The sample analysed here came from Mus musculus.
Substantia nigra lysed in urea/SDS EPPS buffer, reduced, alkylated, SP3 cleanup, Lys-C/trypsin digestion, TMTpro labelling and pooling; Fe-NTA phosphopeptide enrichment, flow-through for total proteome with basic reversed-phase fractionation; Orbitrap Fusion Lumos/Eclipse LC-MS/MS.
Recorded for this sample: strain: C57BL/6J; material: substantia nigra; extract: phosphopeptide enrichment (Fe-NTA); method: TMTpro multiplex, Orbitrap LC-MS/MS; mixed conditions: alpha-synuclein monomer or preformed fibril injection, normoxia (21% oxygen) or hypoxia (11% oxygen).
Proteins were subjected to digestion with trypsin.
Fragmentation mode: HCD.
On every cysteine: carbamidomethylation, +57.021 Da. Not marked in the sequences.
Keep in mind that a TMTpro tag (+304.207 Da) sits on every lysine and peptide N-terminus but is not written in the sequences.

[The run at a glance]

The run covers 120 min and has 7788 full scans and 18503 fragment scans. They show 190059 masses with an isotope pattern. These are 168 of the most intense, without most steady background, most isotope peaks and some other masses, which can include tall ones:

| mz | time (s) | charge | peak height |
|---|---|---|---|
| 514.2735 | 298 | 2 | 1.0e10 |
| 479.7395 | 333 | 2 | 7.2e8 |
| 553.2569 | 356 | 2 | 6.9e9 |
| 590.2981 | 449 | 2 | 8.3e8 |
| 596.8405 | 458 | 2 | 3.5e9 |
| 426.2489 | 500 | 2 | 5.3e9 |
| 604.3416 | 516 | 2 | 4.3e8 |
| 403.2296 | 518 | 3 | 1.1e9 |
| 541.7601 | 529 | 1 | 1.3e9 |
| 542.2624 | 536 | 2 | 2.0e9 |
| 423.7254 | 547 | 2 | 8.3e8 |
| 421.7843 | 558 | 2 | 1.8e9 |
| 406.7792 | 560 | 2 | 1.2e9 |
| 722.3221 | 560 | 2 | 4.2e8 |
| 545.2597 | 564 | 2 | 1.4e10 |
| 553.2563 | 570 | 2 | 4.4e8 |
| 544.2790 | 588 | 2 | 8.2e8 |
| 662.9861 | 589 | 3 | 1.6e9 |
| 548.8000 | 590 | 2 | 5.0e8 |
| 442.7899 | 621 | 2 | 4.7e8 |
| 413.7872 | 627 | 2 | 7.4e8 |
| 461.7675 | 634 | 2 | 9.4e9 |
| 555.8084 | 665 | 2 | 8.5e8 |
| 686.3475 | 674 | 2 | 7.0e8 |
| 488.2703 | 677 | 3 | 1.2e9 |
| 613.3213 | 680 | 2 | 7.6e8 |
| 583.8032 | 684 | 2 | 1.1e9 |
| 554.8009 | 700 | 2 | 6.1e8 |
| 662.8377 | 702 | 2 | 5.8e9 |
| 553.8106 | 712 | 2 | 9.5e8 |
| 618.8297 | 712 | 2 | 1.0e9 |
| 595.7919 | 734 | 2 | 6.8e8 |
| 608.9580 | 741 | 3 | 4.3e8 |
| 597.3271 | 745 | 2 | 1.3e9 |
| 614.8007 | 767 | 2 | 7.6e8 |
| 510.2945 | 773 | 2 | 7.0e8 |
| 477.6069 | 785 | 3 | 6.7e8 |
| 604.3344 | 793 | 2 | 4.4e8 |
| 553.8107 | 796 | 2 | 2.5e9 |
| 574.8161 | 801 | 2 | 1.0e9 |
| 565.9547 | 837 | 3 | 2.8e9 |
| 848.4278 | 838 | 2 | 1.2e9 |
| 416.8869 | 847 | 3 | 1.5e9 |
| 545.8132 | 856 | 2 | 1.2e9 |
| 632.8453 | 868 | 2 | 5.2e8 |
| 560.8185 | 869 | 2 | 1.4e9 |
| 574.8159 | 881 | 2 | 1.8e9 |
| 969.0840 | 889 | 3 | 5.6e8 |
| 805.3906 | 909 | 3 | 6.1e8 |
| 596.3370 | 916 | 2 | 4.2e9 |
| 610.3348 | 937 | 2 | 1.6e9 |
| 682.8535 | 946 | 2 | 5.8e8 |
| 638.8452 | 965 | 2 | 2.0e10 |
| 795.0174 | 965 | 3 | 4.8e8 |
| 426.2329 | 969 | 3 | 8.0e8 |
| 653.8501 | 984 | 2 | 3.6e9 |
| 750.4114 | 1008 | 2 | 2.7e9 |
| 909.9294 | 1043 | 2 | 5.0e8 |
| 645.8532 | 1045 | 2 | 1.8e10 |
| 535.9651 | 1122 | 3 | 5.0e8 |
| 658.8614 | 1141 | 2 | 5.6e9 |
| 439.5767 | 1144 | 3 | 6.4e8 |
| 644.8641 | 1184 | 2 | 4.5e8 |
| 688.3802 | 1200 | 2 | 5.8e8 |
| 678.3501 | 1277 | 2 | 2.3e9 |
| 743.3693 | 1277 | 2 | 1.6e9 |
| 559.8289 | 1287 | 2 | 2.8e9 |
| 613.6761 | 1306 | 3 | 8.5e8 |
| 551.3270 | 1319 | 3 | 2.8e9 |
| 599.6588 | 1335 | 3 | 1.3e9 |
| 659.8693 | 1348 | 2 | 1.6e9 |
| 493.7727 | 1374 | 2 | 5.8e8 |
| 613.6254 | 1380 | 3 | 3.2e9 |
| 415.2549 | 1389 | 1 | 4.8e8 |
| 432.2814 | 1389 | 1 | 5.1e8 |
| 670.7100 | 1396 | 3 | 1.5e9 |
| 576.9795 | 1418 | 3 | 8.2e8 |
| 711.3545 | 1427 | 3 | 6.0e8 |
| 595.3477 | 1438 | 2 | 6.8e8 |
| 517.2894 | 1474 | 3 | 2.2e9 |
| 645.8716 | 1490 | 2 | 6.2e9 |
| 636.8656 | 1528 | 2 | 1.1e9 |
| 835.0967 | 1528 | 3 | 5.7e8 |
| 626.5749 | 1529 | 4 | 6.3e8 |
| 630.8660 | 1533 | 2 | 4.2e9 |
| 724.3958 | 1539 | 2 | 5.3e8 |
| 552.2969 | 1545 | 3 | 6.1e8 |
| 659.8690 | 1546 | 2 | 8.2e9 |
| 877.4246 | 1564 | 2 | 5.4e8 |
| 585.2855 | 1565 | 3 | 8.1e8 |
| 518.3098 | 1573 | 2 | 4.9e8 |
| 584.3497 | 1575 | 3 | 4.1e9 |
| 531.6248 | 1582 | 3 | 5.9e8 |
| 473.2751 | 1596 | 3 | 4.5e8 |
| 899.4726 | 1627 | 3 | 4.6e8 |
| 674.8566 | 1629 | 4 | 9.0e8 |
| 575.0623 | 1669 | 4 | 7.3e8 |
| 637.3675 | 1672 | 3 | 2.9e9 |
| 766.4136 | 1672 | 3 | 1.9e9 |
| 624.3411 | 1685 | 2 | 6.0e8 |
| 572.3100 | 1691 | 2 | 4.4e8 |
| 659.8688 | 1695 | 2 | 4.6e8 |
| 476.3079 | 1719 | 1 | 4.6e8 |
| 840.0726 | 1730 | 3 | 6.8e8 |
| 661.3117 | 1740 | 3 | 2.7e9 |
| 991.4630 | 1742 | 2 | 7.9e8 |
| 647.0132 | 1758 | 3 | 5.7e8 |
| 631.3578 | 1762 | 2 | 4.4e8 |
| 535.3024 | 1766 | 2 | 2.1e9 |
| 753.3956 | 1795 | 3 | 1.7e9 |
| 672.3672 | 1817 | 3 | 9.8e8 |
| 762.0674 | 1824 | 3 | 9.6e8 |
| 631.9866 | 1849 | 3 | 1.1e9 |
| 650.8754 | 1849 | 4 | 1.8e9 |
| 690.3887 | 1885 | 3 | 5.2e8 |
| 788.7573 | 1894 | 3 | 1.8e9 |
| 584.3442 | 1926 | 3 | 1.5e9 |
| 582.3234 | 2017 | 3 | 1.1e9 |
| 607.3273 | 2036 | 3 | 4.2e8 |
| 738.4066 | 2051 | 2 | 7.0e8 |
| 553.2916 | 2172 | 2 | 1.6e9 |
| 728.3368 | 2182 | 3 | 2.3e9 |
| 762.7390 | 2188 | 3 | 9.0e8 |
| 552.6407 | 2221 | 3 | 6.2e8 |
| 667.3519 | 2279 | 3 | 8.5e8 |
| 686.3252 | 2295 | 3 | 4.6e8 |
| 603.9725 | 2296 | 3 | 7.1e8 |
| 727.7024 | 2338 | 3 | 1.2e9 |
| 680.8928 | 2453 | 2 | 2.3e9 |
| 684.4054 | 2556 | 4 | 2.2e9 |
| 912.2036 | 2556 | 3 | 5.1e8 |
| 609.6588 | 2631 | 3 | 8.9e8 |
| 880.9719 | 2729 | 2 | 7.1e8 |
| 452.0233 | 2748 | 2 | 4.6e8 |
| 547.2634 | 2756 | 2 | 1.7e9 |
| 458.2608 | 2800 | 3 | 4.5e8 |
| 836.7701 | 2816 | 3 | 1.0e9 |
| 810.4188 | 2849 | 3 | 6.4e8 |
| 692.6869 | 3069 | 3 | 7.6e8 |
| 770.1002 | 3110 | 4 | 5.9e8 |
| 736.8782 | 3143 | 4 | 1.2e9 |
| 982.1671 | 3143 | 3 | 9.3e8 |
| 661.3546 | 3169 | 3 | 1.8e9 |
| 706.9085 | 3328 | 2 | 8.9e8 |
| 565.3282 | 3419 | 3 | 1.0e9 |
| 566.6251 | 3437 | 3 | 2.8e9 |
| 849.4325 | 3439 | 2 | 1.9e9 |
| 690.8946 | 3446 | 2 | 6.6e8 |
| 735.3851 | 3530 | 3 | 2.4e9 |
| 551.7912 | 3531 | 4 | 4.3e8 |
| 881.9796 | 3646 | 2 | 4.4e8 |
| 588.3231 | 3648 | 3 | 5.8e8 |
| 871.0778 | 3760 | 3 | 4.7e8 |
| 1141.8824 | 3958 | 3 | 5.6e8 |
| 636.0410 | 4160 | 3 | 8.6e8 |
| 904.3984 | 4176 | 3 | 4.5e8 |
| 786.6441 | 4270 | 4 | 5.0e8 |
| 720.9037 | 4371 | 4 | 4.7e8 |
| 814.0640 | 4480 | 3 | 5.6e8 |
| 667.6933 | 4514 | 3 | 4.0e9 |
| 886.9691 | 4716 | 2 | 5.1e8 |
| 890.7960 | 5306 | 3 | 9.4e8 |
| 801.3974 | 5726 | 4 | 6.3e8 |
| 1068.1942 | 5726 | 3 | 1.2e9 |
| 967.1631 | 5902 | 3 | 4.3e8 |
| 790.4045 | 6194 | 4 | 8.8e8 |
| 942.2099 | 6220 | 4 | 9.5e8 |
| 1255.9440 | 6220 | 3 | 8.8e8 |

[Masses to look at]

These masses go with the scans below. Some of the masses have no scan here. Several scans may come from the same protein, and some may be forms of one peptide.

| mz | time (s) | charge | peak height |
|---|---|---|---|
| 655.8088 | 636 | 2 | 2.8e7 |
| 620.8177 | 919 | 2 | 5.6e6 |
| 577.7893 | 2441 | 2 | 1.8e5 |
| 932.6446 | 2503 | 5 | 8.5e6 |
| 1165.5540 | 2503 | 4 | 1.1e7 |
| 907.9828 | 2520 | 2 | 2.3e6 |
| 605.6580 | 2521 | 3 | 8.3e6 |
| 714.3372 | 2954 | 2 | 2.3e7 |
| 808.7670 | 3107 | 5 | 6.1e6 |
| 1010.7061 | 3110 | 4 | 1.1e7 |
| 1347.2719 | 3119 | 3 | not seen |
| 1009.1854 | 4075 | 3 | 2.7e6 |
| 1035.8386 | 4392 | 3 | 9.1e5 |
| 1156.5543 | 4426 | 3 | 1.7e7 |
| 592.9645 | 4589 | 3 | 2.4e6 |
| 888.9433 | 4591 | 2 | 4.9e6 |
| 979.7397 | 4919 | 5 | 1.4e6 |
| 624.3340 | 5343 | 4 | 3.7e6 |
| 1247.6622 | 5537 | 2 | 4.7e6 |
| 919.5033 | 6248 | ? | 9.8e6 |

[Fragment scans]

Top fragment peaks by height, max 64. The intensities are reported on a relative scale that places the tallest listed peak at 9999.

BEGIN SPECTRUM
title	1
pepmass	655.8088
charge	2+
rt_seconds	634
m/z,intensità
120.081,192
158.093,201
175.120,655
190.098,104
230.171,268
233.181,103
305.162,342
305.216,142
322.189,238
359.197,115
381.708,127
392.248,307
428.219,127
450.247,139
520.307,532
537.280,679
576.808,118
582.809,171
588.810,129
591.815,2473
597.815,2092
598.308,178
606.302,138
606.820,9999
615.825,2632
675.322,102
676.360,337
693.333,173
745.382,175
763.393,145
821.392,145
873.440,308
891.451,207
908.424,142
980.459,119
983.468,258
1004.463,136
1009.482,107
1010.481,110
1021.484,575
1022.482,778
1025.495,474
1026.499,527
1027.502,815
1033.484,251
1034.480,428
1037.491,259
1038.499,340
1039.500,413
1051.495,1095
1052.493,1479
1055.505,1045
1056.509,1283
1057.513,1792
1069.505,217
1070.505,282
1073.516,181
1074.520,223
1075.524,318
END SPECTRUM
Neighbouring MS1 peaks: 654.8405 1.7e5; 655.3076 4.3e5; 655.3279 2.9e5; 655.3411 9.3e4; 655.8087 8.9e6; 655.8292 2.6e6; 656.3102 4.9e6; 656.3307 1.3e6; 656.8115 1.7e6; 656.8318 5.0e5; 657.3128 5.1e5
Matched peaks: 175.120: y1 +R | 322.189: y2 +F | 450.247: y3 +Q | 537.280: y4 +S | 392.248: b1 +S | 520.307: b2 +Q | 158.093: y1-NH3 | 305.162: y2-NH3 | 606.302: y5-H3PO4 | 693.333: y6-H3PO4 | 821.392: y7-H3PO4 | 676.360: b4-H3PO4 | 763.393: b5-H3PO4 | 891.451: b6-H3PO4 | 606.820: precursor-H3PO4^2+ | 120.081: immonium F | 305.216: tag ion
Candidate: SQSS(ph)SQFR
Probability: 0.80
Other candidates: SQS(ph)SSQFR 0.15
Source protein: Serine/threonine-protein phosphatase 2A 56 kDa regulatory subunit epsilon isoform (Ppp2r5e, Q61151)

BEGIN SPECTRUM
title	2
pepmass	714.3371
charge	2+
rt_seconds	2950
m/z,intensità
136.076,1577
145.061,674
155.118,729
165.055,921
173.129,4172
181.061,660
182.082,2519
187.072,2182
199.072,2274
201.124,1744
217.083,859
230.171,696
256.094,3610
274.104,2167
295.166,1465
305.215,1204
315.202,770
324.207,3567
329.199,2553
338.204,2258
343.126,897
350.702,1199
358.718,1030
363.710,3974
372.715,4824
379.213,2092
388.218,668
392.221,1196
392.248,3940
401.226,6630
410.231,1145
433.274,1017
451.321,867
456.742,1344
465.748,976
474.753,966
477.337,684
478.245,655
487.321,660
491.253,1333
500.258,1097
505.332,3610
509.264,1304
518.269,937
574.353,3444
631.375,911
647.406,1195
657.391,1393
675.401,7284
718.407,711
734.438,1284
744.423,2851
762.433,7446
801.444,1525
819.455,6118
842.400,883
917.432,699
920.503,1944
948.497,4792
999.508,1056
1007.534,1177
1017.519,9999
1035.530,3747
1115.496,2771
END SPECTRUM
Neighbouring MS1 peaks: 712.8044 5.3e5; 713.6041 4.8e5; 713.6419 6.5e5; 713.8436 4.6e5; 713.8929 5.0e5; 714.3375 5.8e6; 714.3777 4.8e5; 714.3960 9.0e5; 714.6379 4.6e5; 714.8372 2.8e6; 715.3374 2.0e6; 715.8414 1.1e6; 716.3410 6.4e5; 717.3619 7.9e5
Matched peaks: 182.082: y1 +Y | 295.166: y2 +L | 392.248: b1 +S | 505.332: b2 +L | 917.432: b6 | 487.321: b2-H2O | 574.353: b3-H3PO4 | 675.401: b4-H3PO4 | 762.433: b5-H3PO4 | 842.400: b5-H2O | 819.455: b6-H3PO4 | 948.497: b7-H3PO4 | 1035.530: b8-H3PO4 | 1115.496: b8-H2O | 477.337: a2 | 256.094: int(SGE-H2O) | 274.104: int(SGE) | 136.076: immonium Y | 305.215: tag ion
Candidate: SLS(ph)TSGESLY
Probability: 0.95
Other candidates: SLST(ph)SGESLY 0.05
Source protein: DnaJ homolog subfamily C member 5 (Dnajc5, P60904)

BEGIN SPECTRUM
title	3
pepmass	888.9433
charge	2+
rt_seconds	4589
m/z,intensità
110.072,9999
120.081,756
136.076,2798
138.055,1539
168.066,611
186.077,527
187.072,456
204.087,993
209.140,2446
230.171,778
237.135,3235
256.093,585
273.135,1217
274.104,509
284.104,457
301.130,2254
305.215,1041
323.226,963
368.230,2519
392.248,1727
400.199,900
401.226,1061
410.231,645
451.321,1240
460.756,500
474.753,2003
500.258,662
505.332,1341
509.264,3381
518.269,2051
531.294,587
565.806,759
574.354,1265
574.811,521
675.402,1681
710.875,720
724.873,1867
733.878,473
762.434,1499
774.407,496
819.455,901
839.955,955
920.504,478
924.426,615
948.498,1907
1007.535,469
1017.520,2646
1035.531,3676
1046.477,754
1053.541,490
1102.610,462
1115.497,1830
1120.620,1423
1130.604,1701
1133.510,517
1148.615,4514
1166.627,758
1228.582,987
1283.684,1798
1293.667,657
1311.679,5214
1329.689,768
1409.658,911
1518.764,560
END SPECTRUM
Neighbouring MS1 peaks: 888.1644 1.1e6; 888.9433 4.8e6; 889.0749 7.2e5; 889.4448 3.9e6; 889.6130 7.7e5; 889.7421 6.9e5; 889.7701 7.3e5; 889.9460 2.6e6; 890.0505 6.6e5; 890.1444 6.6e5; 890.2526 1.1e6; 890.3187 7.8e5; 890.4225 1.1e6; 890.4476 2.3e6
Against scan 2, this peptide measures about 349.21 Da heavier. The peaks in common include scan 2's b1 and b2. Moved by the same mass: that scan's y1 to 531.294 (y4 here).
Matched peaks: 368.230: y3 +HVL | 531.294: y4 +Y | 392.248: b1 +S | 505.332: b2 +L | 1046.477: b7 | 1133.510: b8 +S | 1409.658: b10 +LY | 574.354: b3-H3PO4 | 675.402: b4-H3PO4 | 762.434: b5-H3PO4 | 819.455: b6-H3PO4 | 948.498: b7-H3PO4 | 1035.531: b8-H3PO4 | 1115.497: b8-H2O | 1148.615: b9-H3PO4 | 1228.582: b9-H2O | 1311.679: b10-H3PO4 | 724.873: b11-H3PO4^2+ | 774.407: b12-H3PO4^2+ | 839.955: precursor-H3PO4^2+ | 187.072: int(GE) | 209.140: int(HV-CO) | 237.135: int(HV) | 256.093: int(SGE-H2O) | 273.135: int(YH-CO) | 274.104: int(SGE) | 301.130: int(YH) | 400.199: int(YHV) | 110.072: immonium H | 136.076: immonium Y | 305.215: tag ion
Candidate: SLS(ph)TSGESLYHVL
Probability: 0.85
Other candidates: SLSTS(ph)GESLYHVL 0.05; SLST(ph)SGESLYHVL 0.05
Source protein: DnaJ homolog subfamily C member 5 (Dnajc5, P60904)

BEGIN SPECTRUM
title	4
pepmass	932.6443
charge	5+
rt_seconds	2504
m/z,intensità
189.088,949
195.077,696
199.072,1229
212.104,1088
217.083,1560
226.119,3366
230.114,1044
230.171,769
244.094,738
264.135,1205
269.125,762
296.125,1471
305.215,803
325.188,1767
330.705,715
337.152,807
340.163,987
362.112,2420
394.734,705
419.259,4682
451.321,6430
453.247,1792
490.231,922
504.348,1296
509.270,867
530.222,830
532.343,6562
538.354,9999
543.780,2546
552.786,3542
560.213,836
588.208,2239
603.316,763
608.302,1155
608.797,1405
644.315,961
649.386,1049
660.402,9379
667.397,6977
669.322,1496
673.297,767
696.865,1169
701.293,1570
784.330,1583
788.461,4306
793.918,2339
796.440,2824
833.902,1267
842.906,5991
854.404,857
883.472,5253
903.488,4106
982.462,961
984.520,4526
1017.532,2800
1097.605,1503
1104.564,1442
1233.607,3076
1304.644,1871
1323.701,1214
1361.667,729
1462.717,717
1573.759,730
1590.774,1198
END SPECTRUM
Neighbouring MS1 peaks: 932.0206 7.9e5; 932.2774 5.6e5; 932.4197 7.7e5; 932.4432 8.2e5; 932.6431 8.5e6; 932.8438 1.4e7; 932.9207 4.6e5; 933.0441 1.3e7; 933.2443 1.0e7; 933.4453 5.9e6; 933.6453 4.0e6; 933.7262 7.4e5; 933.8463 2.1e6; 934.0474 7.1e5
Matched peaks: 451.321: y1 +K | 538.354: y2 +S | 667.397: y3 +E | 796.440: y4 +E | 883.472: y5 +S | 984.520: y6 +T | 1097.605: y7 +L | 1323.701: y9 +PE | 842.906: y12^2+ +PPS(ph) | 419.259: b1 +N | 532.343: b2 +I | 660.402: b3 +Q | 788.461: b4 +Q | 903.488: b5 +D | 1017.532: b6 +N | 1104.564: b7 +S | 1233.607: b8 +E | 1304.644: b9 +A | 1361.667: b10 +G | 1462.717: b11 +T | 1590.774: b12 +Q | 649.386: y3-H2O | 696.865: y10-H3PO4^2+ | 793.918: y12-H3PO4^2+ | 833.902: y12-H2O^2+ | 1573.759: b12-NH3 | 504.348: a2 | 189.088: int(TS) | 199.072: int(SE-H2O) | 212.104: int(TQ-H2O) | 217.083: int(SE) | 226.119: int(QP) | 230.114: int(TQ) | 244.094: int(QD) | 325.188: int(PQV) | 362.112: int(PPS(ph)) | 453.247: int(QPQV) | 588.208: int(PPS(ph)PE) | 669.322: int(PQVQTD) | 701.293: int(PPS(ph)PEL) | 305.215: tag ion
Candidate: NIQQDNSEAGTQPQVQTDGQQTSQSPPS(ph)PELTSEESK
Probability: 0.99
Source protein: Heat shock protein 105 kDa (Hsph1, Q61699)

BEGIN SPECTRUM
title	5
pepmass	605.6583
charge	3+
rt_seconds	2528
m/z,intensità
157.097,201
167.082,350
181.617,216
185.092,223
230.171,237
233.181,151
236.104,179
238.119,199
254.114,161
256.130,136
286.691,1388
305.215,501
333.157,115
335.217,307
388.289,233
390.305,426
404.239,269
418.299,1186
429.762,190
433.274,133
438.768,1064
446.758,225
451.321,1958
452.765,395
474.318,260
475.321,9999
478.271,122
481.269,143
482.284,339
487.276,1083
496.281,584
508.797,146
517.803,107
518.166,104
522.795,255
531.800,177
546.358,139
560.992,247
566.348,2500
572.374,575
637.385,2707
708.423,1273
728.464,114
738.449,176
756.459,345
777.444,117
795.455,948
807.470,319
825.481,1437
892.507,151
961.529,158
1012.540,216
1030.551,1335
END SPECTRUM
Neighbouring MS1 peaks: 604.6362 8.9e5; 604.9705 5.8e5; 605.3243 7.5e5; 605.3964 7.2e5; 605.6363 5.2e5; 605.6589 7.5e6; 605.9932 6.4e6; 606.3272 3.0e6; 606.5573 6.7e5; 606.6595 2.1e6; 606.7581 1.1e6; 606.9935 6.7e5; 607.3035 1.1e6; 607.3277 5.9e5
Matched peaks: 451.321: y1 +K | 566.348: y2 +D | 637.385: y3 +A | 708.423: y4 +A | 795.455: y5 +S | 892.507: y6 +P | 446.758: y6^2+ | 418.299: b1 +L | 475.321: b2 +G | 572.374: b3 +P | 756.459: b5 +PS | 777.444: y5-H2O | 961.529: y7-H3PO4 | 481.269: y7-H3PO4^2+ | 738.449: b5-H2O | 825.481: b6-H3PO4 | 390.305: a1 | 728.464: a5 | 157.097: int(PS-CO) | 167.082: int(PS-H2O) | 185.092: int(PS) | 238.119: int(PSA-H2O) | 256.130: int(PSA) | 305.215: tag ion
Candidate: LGPPSS(ph)PSAADK
Probability: 0.98
Source protein: Protein EFR3 homolog A (Efr3a, Q8BG67)

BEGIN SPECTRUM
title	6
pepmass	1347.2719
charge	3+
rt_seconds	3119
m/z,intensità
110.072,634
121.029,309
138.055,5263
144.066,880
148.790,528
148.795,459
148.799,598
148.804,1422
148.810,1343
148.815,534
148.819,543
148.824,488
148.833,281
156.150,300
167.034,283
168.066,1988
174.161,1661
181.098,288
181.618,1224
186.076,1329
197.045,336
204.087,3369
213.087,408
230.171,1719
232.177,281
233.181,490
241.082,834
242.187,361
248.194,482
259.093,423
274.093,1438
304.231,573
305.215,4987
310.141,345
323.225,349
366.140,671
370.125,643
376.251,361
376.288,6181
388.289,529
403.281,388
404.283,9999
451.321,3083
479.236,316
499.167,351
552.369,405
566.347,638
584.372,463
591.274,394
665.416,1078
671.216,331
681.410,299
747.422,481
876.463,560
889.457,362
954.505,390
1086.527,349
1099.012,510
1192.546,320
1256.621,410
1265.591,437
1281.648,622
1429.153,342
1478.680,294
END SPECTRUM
Matched peaks: 451.321: y1 +K | 566.347: y2 +D | 665.416: y3 +V | 954.505: y6 +SSD | 1281.648: y9 +PTE | 1099.012: y16^2+ | 404.283: b1 +V | 584.372: b3-H3PO4 | 1086.527: b7-H3PO4 | 376.288: a1 | 305.215: tag ion
Candidate: VPT(ph)EEEDGSSLEADMECPNQRPTESSDVDK
Probability: 0.70
Other candidates: VPTEEEDGS(ph)SLEADMECPNQRPTESSDVDK 0.10; VPTEEEDGSS(ph)LEADMECPNQRPTESSDVDK 0.05
Source protein: Heat shock protein 105 kDa (Hsph1, Q61699)

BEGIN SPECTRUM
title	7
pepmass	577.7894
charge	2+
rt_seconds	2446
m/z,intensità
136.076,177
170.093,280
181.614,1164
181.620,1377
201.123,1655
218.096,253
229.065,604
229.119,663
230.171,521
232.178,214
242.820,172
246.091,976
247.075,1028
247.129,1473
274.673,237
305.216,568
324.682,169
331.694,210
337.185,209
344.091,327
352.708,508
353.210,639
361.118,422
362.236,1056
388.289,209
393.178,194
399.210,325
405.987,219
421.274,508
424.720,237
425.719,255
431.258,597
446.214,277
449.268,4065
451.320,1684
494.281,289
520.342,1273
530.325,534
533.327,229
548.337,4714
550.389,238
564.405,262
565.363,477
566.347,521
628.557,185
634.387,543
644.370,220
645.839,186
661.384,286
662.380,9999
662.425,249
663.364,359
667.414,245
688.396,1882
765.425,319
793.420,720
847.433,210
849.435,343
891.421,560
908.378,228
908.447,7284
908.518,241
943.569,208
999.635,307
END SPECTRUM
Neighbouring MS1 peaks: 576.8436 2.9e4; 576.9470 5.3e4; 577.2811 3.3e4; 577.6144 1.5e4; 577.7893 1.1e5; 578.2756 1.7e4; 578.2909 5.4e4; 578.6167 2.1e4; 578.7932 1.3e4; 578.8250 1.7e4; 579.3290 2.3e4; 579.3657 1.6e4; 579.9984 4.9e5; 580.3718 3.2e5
Matched peaks: 247.129: y2 +LD | 362.236: b1 +G | 449.268: b2 +S | 548.337: b3 +V | 662.380: b4 +N | 793.420: b5 +M | 908.447: b6 +D | 229.119: y2-H2O | 431.258: b2-H2O | 530.325: b3-H2O | 644.370: b4-H2O | 891.421: b6-NH3 | 421.274: a2 | 520.342: a3 | 634.387: a4 | 765.425: a5 | 218.096: int(NM-CO) | 246.091: int(NM) | 247.075: int(MD) | 361.118: int(NMD) | 305.216: tag ion
Candidate: GSVNMDLD
Probability: 0.99
Source protein: Heat shock protein 105 kDa (Hsph1, Q61699)

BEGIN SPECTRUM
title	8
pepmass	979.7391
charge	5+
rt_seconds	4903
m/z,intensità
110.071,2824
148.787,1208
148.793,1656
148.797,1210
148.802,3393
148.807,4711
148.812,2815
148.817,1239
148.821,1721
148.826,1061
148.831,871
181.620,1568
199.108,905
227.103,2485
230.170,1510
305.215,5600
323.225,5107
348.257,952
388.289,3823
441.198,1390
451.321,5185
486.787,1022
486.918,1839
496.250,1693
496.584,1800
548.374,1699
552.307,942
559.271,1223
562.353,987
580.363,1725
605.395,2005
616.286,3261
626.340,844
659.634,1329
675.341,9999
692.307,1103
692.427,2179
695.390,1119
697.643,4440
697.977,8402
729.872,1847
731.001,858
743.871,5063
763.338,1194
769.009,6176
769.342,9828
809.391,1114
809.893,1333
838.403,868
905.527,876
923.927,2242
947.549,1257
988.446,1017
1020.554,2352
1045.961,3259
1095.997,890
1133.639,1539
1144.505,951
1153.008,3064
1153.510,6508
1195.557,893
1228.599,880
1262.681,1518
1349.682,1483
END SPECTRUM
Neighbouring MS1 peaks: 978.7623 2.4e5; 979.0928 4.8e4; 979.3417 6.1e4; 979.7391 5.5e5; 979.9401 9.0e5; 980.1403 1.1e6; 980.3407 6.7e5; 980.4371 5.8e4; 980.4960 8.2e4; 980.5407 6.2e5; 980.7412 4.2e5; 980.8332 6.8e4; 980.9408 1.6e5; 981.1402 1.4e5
Matched peaks: 451.321: y1 +K | 905.527: b6 | 1020.554: b7 +D | 1133.639: b8 +I | 1262.681: b9 +E | 305.215: tag ion
Candidate: SVVDSLDIESMTIEDEYSGPKLEDGKVTITFMK with an M+1 precursor
Probability: 0.60
Other candidates: anything else 0.40
Source protein: Serine/threonine-protein phosphatase 5 (Ppp5c, Q60676), if the peptide is right

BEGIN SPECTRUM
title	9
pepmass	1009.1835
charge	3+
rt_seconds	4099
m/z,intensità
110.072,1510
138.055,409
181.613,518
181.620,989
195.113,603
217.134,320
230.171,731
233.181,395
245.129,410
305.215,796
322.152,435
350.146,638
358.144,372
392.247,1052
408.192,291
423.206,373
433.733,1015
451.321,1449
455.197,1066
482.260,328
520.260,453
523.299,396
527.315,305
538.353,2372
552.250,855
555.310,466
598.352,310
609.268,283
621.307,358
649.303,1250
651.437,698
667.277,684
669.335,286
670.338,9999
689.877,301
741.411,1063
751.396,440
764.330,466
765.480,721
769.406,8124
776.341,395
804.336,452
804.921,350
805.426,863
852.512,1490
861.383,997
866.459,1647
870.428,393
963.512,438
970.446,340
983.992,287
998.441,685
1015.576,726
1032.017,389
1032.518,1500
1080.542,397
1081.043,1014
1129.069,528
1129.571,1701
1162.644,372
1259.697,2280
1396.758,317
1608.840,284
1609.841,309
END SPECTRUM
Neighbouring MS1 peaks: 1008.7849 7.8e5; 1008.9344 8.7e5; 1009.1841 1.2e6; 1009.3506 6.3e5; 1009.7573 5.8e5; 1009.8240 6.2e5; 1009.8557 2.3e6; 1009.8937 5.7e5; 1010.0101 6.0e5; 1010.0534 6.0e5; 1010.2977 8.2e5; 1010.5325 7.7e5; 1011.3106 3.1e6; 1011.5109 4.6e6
Matched peaks: 451.321: y1 +K | 538.353: y2 +S | 651.437: y3 +I | 765.480: y4 +N | 852.512: y5 +S | 1015.576: y6 +Y | 1162.644: y7 +F | 1259.697: y8 +P | 1396.758: y9 +H | 1608.840: y11 +PD | 804.921: y11^2+ | 1032.017: y15^2+ | 1080.542: y16^2+ +P | 1129.069: y17^2+ +P | 392.247: b1 +S | 555.310: b2 +Y | 670.338: b3 +D | 769.406: b4 +V | 866.459: b5 +P | 963.512: b6 +P | 689.877: y9-H2O^2+ | 751.396: b4-H2O | 527.315: a2 | 741.411: a4 | 195.113: int(PP) | 217.134: int(PF-CO) | 245.129: int(PF) | 350.146: int(PDH) | 358.144: int(PME) | 408.192: int(PFY) | 423.206: int(PPPM) | 455.197: int(PPME) | 520.260: int(PPPPM) | 552.250: int(PPPME) | 609.268: int(PFYSN) | 649.303: int(PPPPME) | 667.277: int(PPMEPD) | 110.072: immonium H | 305.215: tag ion | 1081.043: y16^2+ isotope | 1609.841: y11 isotope
Candidate: SYDVPPPPMEPDHPFYSNISK
Probability: 0.99
Source protein: Phosphoglycerate mutase 1 (Pgam1, Q9DBJ1)

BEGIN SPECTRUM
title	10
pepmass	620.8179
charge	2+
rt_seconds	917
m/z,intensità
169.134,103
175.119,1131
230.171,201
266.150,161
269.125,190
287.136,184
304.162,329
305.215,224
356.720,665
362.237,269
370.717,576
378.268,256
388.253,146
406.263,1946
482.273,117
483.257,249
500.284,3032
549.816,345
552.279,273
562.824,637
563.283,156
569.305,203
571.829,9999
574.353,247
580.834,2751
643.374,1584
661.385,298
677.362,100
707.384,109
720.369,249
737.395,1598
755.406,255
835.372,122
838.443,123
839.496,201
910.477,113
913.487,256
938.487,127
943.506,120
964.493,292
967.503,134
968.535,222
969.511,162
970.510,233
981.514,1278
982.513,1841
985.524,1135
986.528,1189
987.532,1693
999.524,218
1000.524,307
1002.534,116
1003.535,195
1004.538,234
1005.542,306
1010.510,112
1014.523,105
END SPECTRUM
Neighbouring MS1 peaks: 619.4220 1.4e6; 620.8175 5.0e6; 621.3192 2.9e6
Matched peaks: 175.119: y1 +R | 304.162: y2 +E | 500.284: y4 +PV | 835.372: y7 +PAS(ph) | 406.263: b1 +T | 574.353: b3 +PA | 287.136: y2-NH3 | 482.273: y4-H2O | 483.257: y4-NH3 | 569.305: y5-H3PO4 | 737.395: y7-H3PO4 | 643.374: b4-H3PO4 | 839.496: b6-H3PO4 | 968.535: b7-H3PO4 | 378.268: a1 | 571.829: precursor-H3PO4^2+ | 305.215: tag ion
Candidate: TPAS(ph)PVER
Probability: 0.99
Source protein: Rho GTPase-activating protein 33 (Arhgap33, Q80YF9)

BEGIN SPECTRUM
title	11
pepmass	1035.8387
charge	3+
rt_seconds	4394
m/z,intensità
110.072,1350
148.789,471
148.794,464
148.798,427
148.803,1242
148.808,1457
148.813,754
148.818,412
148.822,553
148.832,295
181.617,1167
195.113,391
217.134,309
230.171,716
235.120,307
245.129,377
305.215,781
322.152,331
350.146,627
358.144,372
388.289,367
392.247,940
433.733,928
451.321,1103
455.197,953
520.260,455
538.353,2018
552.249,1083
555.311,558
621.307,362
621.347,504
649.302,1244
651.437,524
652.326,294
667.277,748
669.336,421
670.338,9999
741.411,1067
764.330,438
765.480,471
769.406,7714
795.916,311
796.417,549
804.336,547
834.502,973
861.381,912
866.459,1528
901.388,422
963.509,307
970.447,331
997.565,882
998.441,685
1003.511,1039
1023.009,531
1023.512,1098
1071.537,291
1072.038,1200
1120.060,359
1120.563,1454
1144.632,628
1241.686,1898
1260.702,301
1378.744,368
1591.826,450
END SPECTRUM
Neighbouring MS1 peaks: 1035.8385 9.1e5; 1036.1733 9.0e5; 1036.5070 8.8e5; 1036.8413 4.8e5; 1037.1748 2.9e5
Against scan 9, the neutral mass is about 79.97 Da heavier. The peaks in common include that scan's b3, b4, b5, b6, y1, y2, y3 and y4.
Matched peaks: 451.321: y1 +K | 538.353: y2 +S | 651.437: y3 +I | 765.480: y4 +N | 392.247: b1 +S | 555.311: b2 +Y | 670.338: b3 +D | 769.406: b4 +V | 866.459: b5 +P | 963.509: b6 +P | 834.502: y5-H3PO4 | 997.565: y6-H3PO4 | 1144.632: y7-H3PO4 | 1241.686: y8-H3PO4 | 621.347: y8-H3PO4^2+ | 1378.744: y9-H3PO4 | 795.916: y11-H3PO4^2+ | 1023.009: y15-H3PO4^2+ | 1071.537: y16-H3PO4^2+ | 1120.060: y17-H3PO4^2+ | 652.326: b3-H2O | 741.411: a4 | 195.113: int(PP) | 217.134: int(PF-CO) | 235.120: int(HP) | 245.129: int(PF) | 350.146: int(PDH) | 358.144: int(PME) | 455.197: int(PPME) | 520.260: int(PPPPM) | 552.249: int(PPPME) | 649.302: int(PPPPME) | 667.277: int(PPMEPD) | 110.072: immonium H | 305.215: tag ion | 796.417: y11-H3PO4^2+ isotope | 1023.512: y15-H3PO4^2+ isotope
Candidate: SYDVPPPPMEPDHPFYS(ph)NISK
Probability: 0.99
Source protein: Phosphoglycerate mutase 1 (Pgam1, Q9DBJ1)

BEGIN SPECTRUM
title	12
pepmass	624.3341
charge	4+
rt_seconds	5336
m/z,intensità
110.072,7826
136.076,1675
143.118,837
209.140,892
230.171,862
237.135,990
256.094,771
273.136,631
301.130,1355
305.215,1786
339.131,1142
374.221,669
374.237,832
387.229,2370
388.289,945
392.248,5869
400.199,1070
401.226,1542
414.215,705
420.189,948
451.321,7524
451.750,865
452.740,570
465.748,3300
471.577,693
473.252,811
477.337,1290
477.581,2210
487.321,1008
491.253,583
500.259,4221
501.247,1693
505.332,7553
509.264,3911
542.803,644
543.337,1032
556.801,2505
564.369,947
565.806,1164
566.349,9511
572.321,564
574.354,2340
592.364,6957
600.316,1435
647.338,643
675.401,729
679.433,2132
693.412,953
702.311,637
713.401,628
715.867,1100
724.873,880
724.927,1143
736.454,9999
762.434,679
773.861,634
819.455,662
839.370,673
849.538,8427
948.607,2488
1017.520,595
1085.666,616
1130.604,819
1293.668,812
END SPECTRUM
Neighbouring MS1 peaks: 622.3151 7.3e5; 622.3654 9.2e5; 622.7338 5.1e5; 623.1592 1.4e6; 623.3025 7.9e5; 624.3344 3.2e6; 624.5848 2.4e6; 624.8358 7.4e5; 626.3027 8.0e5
Against scan 3, this peptide measures about 717.44 Da heavier. Shared peaks include scan 3's b1 and b2. Moved by the same mass: that scan's y3 to 1085.666 (y7 here).
Matched peaks: 451.321: y1 +K | 566.349: y2 +D | 679.433: y3 +L | 736.454: y4 +G | 849.538: y5 +L | 948.607: y6 +V | 1085.666: y7 +H | 543.337: y7^2+ | 724.927: y10^2+ +SLY | 392.248: b1 +S | 505.332: b2 +L | 592.364: b3 +S | 693.412: b4 +T | 773.861: b11^2+ | 487.321: b2-H2O | 574.354: b3-H2O | 675.401: b4-H2O | 762.434: b5-H3PO4 | 819.455: b6-H3PO4 | 724.873: b11-H3PO4^2+ | 477.337: a2 | 564.369: a3 | 209.140: int(HV-CO) | 237.135: int(HV) | 273.136: int(YH-CO) | 301.130: int(YH) | 400.199: int(YHV) | 414.215: int(LYH) | 501.247: int(SLYH) | 110.072: immonium H | 136.076: immonium Y | 305.215: tag ion
Candidate: SLSTS(ph)GESLYHVLGLDK
Probability: 0.90
Other candidates: SLSTSGES(ph)LYHVLGLDK 0.10
Source protein: DnaJ homolog subfamily C member 5 (Dnajc5, P60904)

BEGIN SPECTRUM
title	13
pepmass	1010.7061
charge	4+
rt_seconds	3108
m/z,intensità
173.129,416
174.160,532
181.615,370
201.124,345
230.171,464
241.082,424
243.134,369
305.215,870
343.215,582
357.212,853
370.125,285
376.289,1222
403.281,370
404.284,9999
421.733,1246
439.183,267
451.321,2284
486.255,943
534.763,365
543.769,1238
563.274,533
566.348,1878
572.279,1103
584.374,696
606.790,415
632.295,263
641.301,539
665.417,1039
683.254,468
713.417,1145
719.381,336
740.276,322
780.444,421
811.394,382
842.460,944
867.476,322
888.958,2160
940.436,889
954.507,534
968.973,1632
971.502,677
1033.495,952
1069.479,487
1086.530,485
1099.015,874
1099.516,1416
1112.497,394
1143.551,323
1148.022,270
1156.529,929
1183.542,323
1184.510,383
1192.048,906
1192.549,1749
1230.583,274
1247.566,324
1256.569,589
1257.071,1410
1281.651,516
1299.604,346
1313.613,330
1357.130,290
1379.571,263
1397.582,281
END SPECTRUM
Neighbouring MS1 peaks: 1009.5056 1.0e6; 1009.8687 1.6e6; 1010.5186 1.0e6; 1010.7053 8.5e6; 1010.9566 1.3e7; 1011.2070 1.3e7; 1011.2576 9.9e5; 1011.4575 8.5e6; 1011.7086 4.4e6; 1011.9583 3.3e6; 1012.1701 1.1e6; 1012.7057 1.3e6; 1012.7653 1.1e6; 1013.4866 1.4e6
Matched peaks: 451.321: y1 +K | 566.348: y2 +D | 665.417: y3 +V | 780.444: y4 +D | 867.476: y5 +S | 954.507: y6 +S | 1281.651: y9 +PTE | 719.381: y10^2+ +R | 888.958: y13^2+ +PNQ | 968.973: y14^2+ +C | 1033.495: y15^2+ +E | 1099.015: y16^2+ +M | 1156.529: y17^2+ +D | 1192.048: y18^2+ +A | 1256.569: y19^2+ +E | 404.284: b1 +V | 811.394: b4 +PT(ph)E | 940.436: b5 +E | 1069.479: b6 +E | 1184.510: b7 +D | 1148.022: y17-NH3^2+ | 1183.542: y18-NH3^2+ | 1247.566: y19-H2O^2+ | 584.374: b3-H3PO4 | 713.417: b4-H3PO4 | 842.460: b5-H3PO4 | 971.502: b6-H3PO4 | 1086.530: b7-H3PO4 | 1143.551: b8-H3PO4 | 1230.583: b9-H3PO4 | 1397.582: b10-H2O | 376.289: a1 | 173.129: int(SL-CO) | 201.124: int(SL) | 243.134: int(LE) | 305.215: tag ion | 1099.516: y16^2+ isotope | 1192.549: y18^2+ isotope | 1257.071: y19^2+ isotope
Candidate: VPT(ph)EEEDGSSLEADMECPNQRPTESSDVDK
Probability: 0.99
Source protein: Heat shock protein 105 kDa (Hsph1, Q61699)

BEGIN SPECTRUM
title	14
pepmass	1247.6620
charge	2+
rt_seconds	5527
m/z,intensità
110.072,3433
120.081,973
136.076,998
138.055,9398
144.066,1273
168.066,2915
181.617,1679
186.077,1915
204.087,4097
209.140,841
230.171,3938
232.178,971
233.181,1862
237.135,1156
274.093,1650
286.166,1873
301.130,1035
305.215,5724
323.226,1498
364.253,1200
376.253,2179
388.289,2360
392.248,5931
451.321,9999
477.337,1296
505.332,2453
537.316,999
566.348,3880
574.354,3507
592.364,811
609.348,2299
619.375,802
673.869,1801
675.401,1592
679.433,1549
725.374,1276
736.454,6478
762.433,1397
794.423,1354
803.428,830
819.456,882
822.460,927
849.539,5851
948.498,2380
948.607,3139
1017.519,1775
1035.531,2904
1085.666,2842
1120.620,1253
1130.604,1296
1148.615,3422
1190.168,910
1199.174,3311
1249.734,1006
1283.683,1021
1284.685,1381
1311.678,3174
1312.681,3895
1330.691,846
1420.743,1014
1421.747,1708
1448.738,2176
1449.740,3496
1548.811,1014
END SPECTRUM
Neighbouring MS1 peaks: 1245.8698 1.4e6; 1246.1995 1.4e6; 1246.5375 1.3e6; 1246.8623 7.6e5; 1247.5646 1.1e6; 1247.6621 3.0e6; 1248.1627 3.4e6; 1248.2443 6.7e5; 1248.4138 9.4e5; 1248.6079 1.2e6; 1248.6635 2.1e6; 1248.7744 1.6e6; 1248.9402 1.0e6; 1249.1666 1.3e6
The same neutral mass as scan 12, in a different charge state, but 3 min later. Recurring here: scan 12's b3, y1, y2, y3, y4, y5, y6 and y7.
Matched peaks: 451.321: y1 +K | 566.348: y2 +D | 679.433: y3 +L | 736.454: y4 +G | 849.539: y5 +L | 948.607: y6 +V | 1085.666: y7 +H | 392.248: b1 +S | 505.332: b2 +L | 592.364: b3 +S | 574.354: b3-H2O | 675.401: b4-H2O | 762.433: b5-H3PO4 | 819.456: b6-H3PO4 | 948.498: b7-H3PO4 | 1035.531: b8-H3PO4 | 1148.615: b9-H3PO4 | 1311.678: b10-H3PO4 | 1448.738: b11-H3PO4 | 364.253: a1 | 477.337: a2 | 209.140: int(HV-CO) | 237.135: int(HV) | 301.130: int(YH) | 110.072: immonium H | 136.076: immonium Y | 305.215: tag ion | 1312.681: b10-H3PO4 isotope | 1449.740: b11-H3PO4 isotope
Candidate: SLSTS(ph)GESLYHVLGLDK
Probability: 0.60
Other candidates: SLST(ph)SGESLYHVLGLDK 0.25; SLSTSGES(ph)LYHVLGLDK 0.05; SLS(ph)TSGESLYHVLGLDK 0.05
Source protein: DnaJ homolog subfamily C member 5 (Dnajc5, P60904)

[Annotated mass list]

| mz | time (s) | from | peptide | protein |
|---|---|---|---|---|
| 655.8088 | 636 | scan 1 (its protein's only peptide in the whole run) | SQSS(ph)SQFR (site uncertain) | Ppp2r5e (rests on one peptide) |
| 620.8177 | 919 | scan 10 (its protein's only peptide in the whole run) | TPAS(ph)PVER | Arhgap33 (rests on one peptide) |
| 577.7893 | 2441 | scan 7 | GSVNMDLD | Hsph1 |
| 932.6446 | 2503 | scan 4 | NIQQDNSEAGTQPQVQTDGQQTSQSPPS(ph)PELTSEESK | Hsph1 |
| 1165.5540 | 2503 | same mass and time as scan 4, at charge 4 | NIQQDNSEAGTQPQVQTDGQQTSQSPPS(ph)PELTSEESK | Hsph1 |
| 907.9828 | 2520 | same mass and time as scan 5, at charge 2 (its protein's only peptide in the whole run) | LGPPSS(ph)PSAADK | Efr3a (rests on one peptide) |
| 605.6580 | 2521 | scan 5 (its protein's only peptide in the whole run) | LGPPSS(ph)PSAADK | Efr3a (rests on one peptide) |
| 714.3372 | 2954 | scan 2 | SLS(ph)TSGESLY (site uncertain) | Dnajc5 |
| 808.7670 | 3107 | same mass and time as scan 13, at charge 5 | VPT(ph)EEEDGSSLEADMECPNQRPTESSDVDK | Hsph1 |
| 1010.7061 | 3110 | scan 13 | VPT(ph)EEEDGSSLEADMECPNQRPTESSDVDK | Hsph1 |
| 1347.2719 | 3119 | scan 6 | VPT(ph)EEEDGSSLEADMECPNQRPTESSDVDK (site uncertain) | Hsph1 |
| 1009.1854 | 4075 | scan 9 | SYDVPPPPMEPDHPFYSNISK | Pgam1 |
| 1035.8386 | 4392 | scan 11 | SYDVPPPPMEPDHPFYS(ph)NISK | Pgam1 |
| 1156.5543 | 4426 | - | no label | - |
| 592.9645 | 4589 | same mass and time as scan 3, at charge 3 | SLS(ph)TSGESLYHVL (site uncertain) | Dnajc5 |
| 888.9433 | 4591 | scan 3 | SLS(ph)TSGESLYHVL (site uncertain) | Dnajc5 |
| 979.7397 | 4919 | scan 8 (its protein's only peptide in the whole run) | SVVDSLDIESMTIEDEYSGPKLEDGKVTITFMK with an M+1 precursor (uncertain) | Ppp5c, if the peptide is right (rests on one peptide) |
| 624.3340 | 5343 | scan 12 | SLSTS(ph)GESLYHVLGLDK (site uncertain) | Dnajc5 |
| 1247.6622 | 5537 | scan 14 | SLSTS(ph)GESLYHVLGLDK (site uncertain) | Dnajc5 |
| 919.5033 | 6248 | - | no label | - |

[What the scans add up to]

- Scans 2, 3, 12 and 14: 3 peptides of DnaJ homolog subfamily C member 5 (Dnajc5, P60904). These scans cover residues 8-24 of its 198 residues.
- Scans 4, 6, 7 and 13: 3 peptides of Heat shock protein 105 kDa (Hsph1, Q61699). These scans cover residues 501-567 and 851-858 of its 858 residues.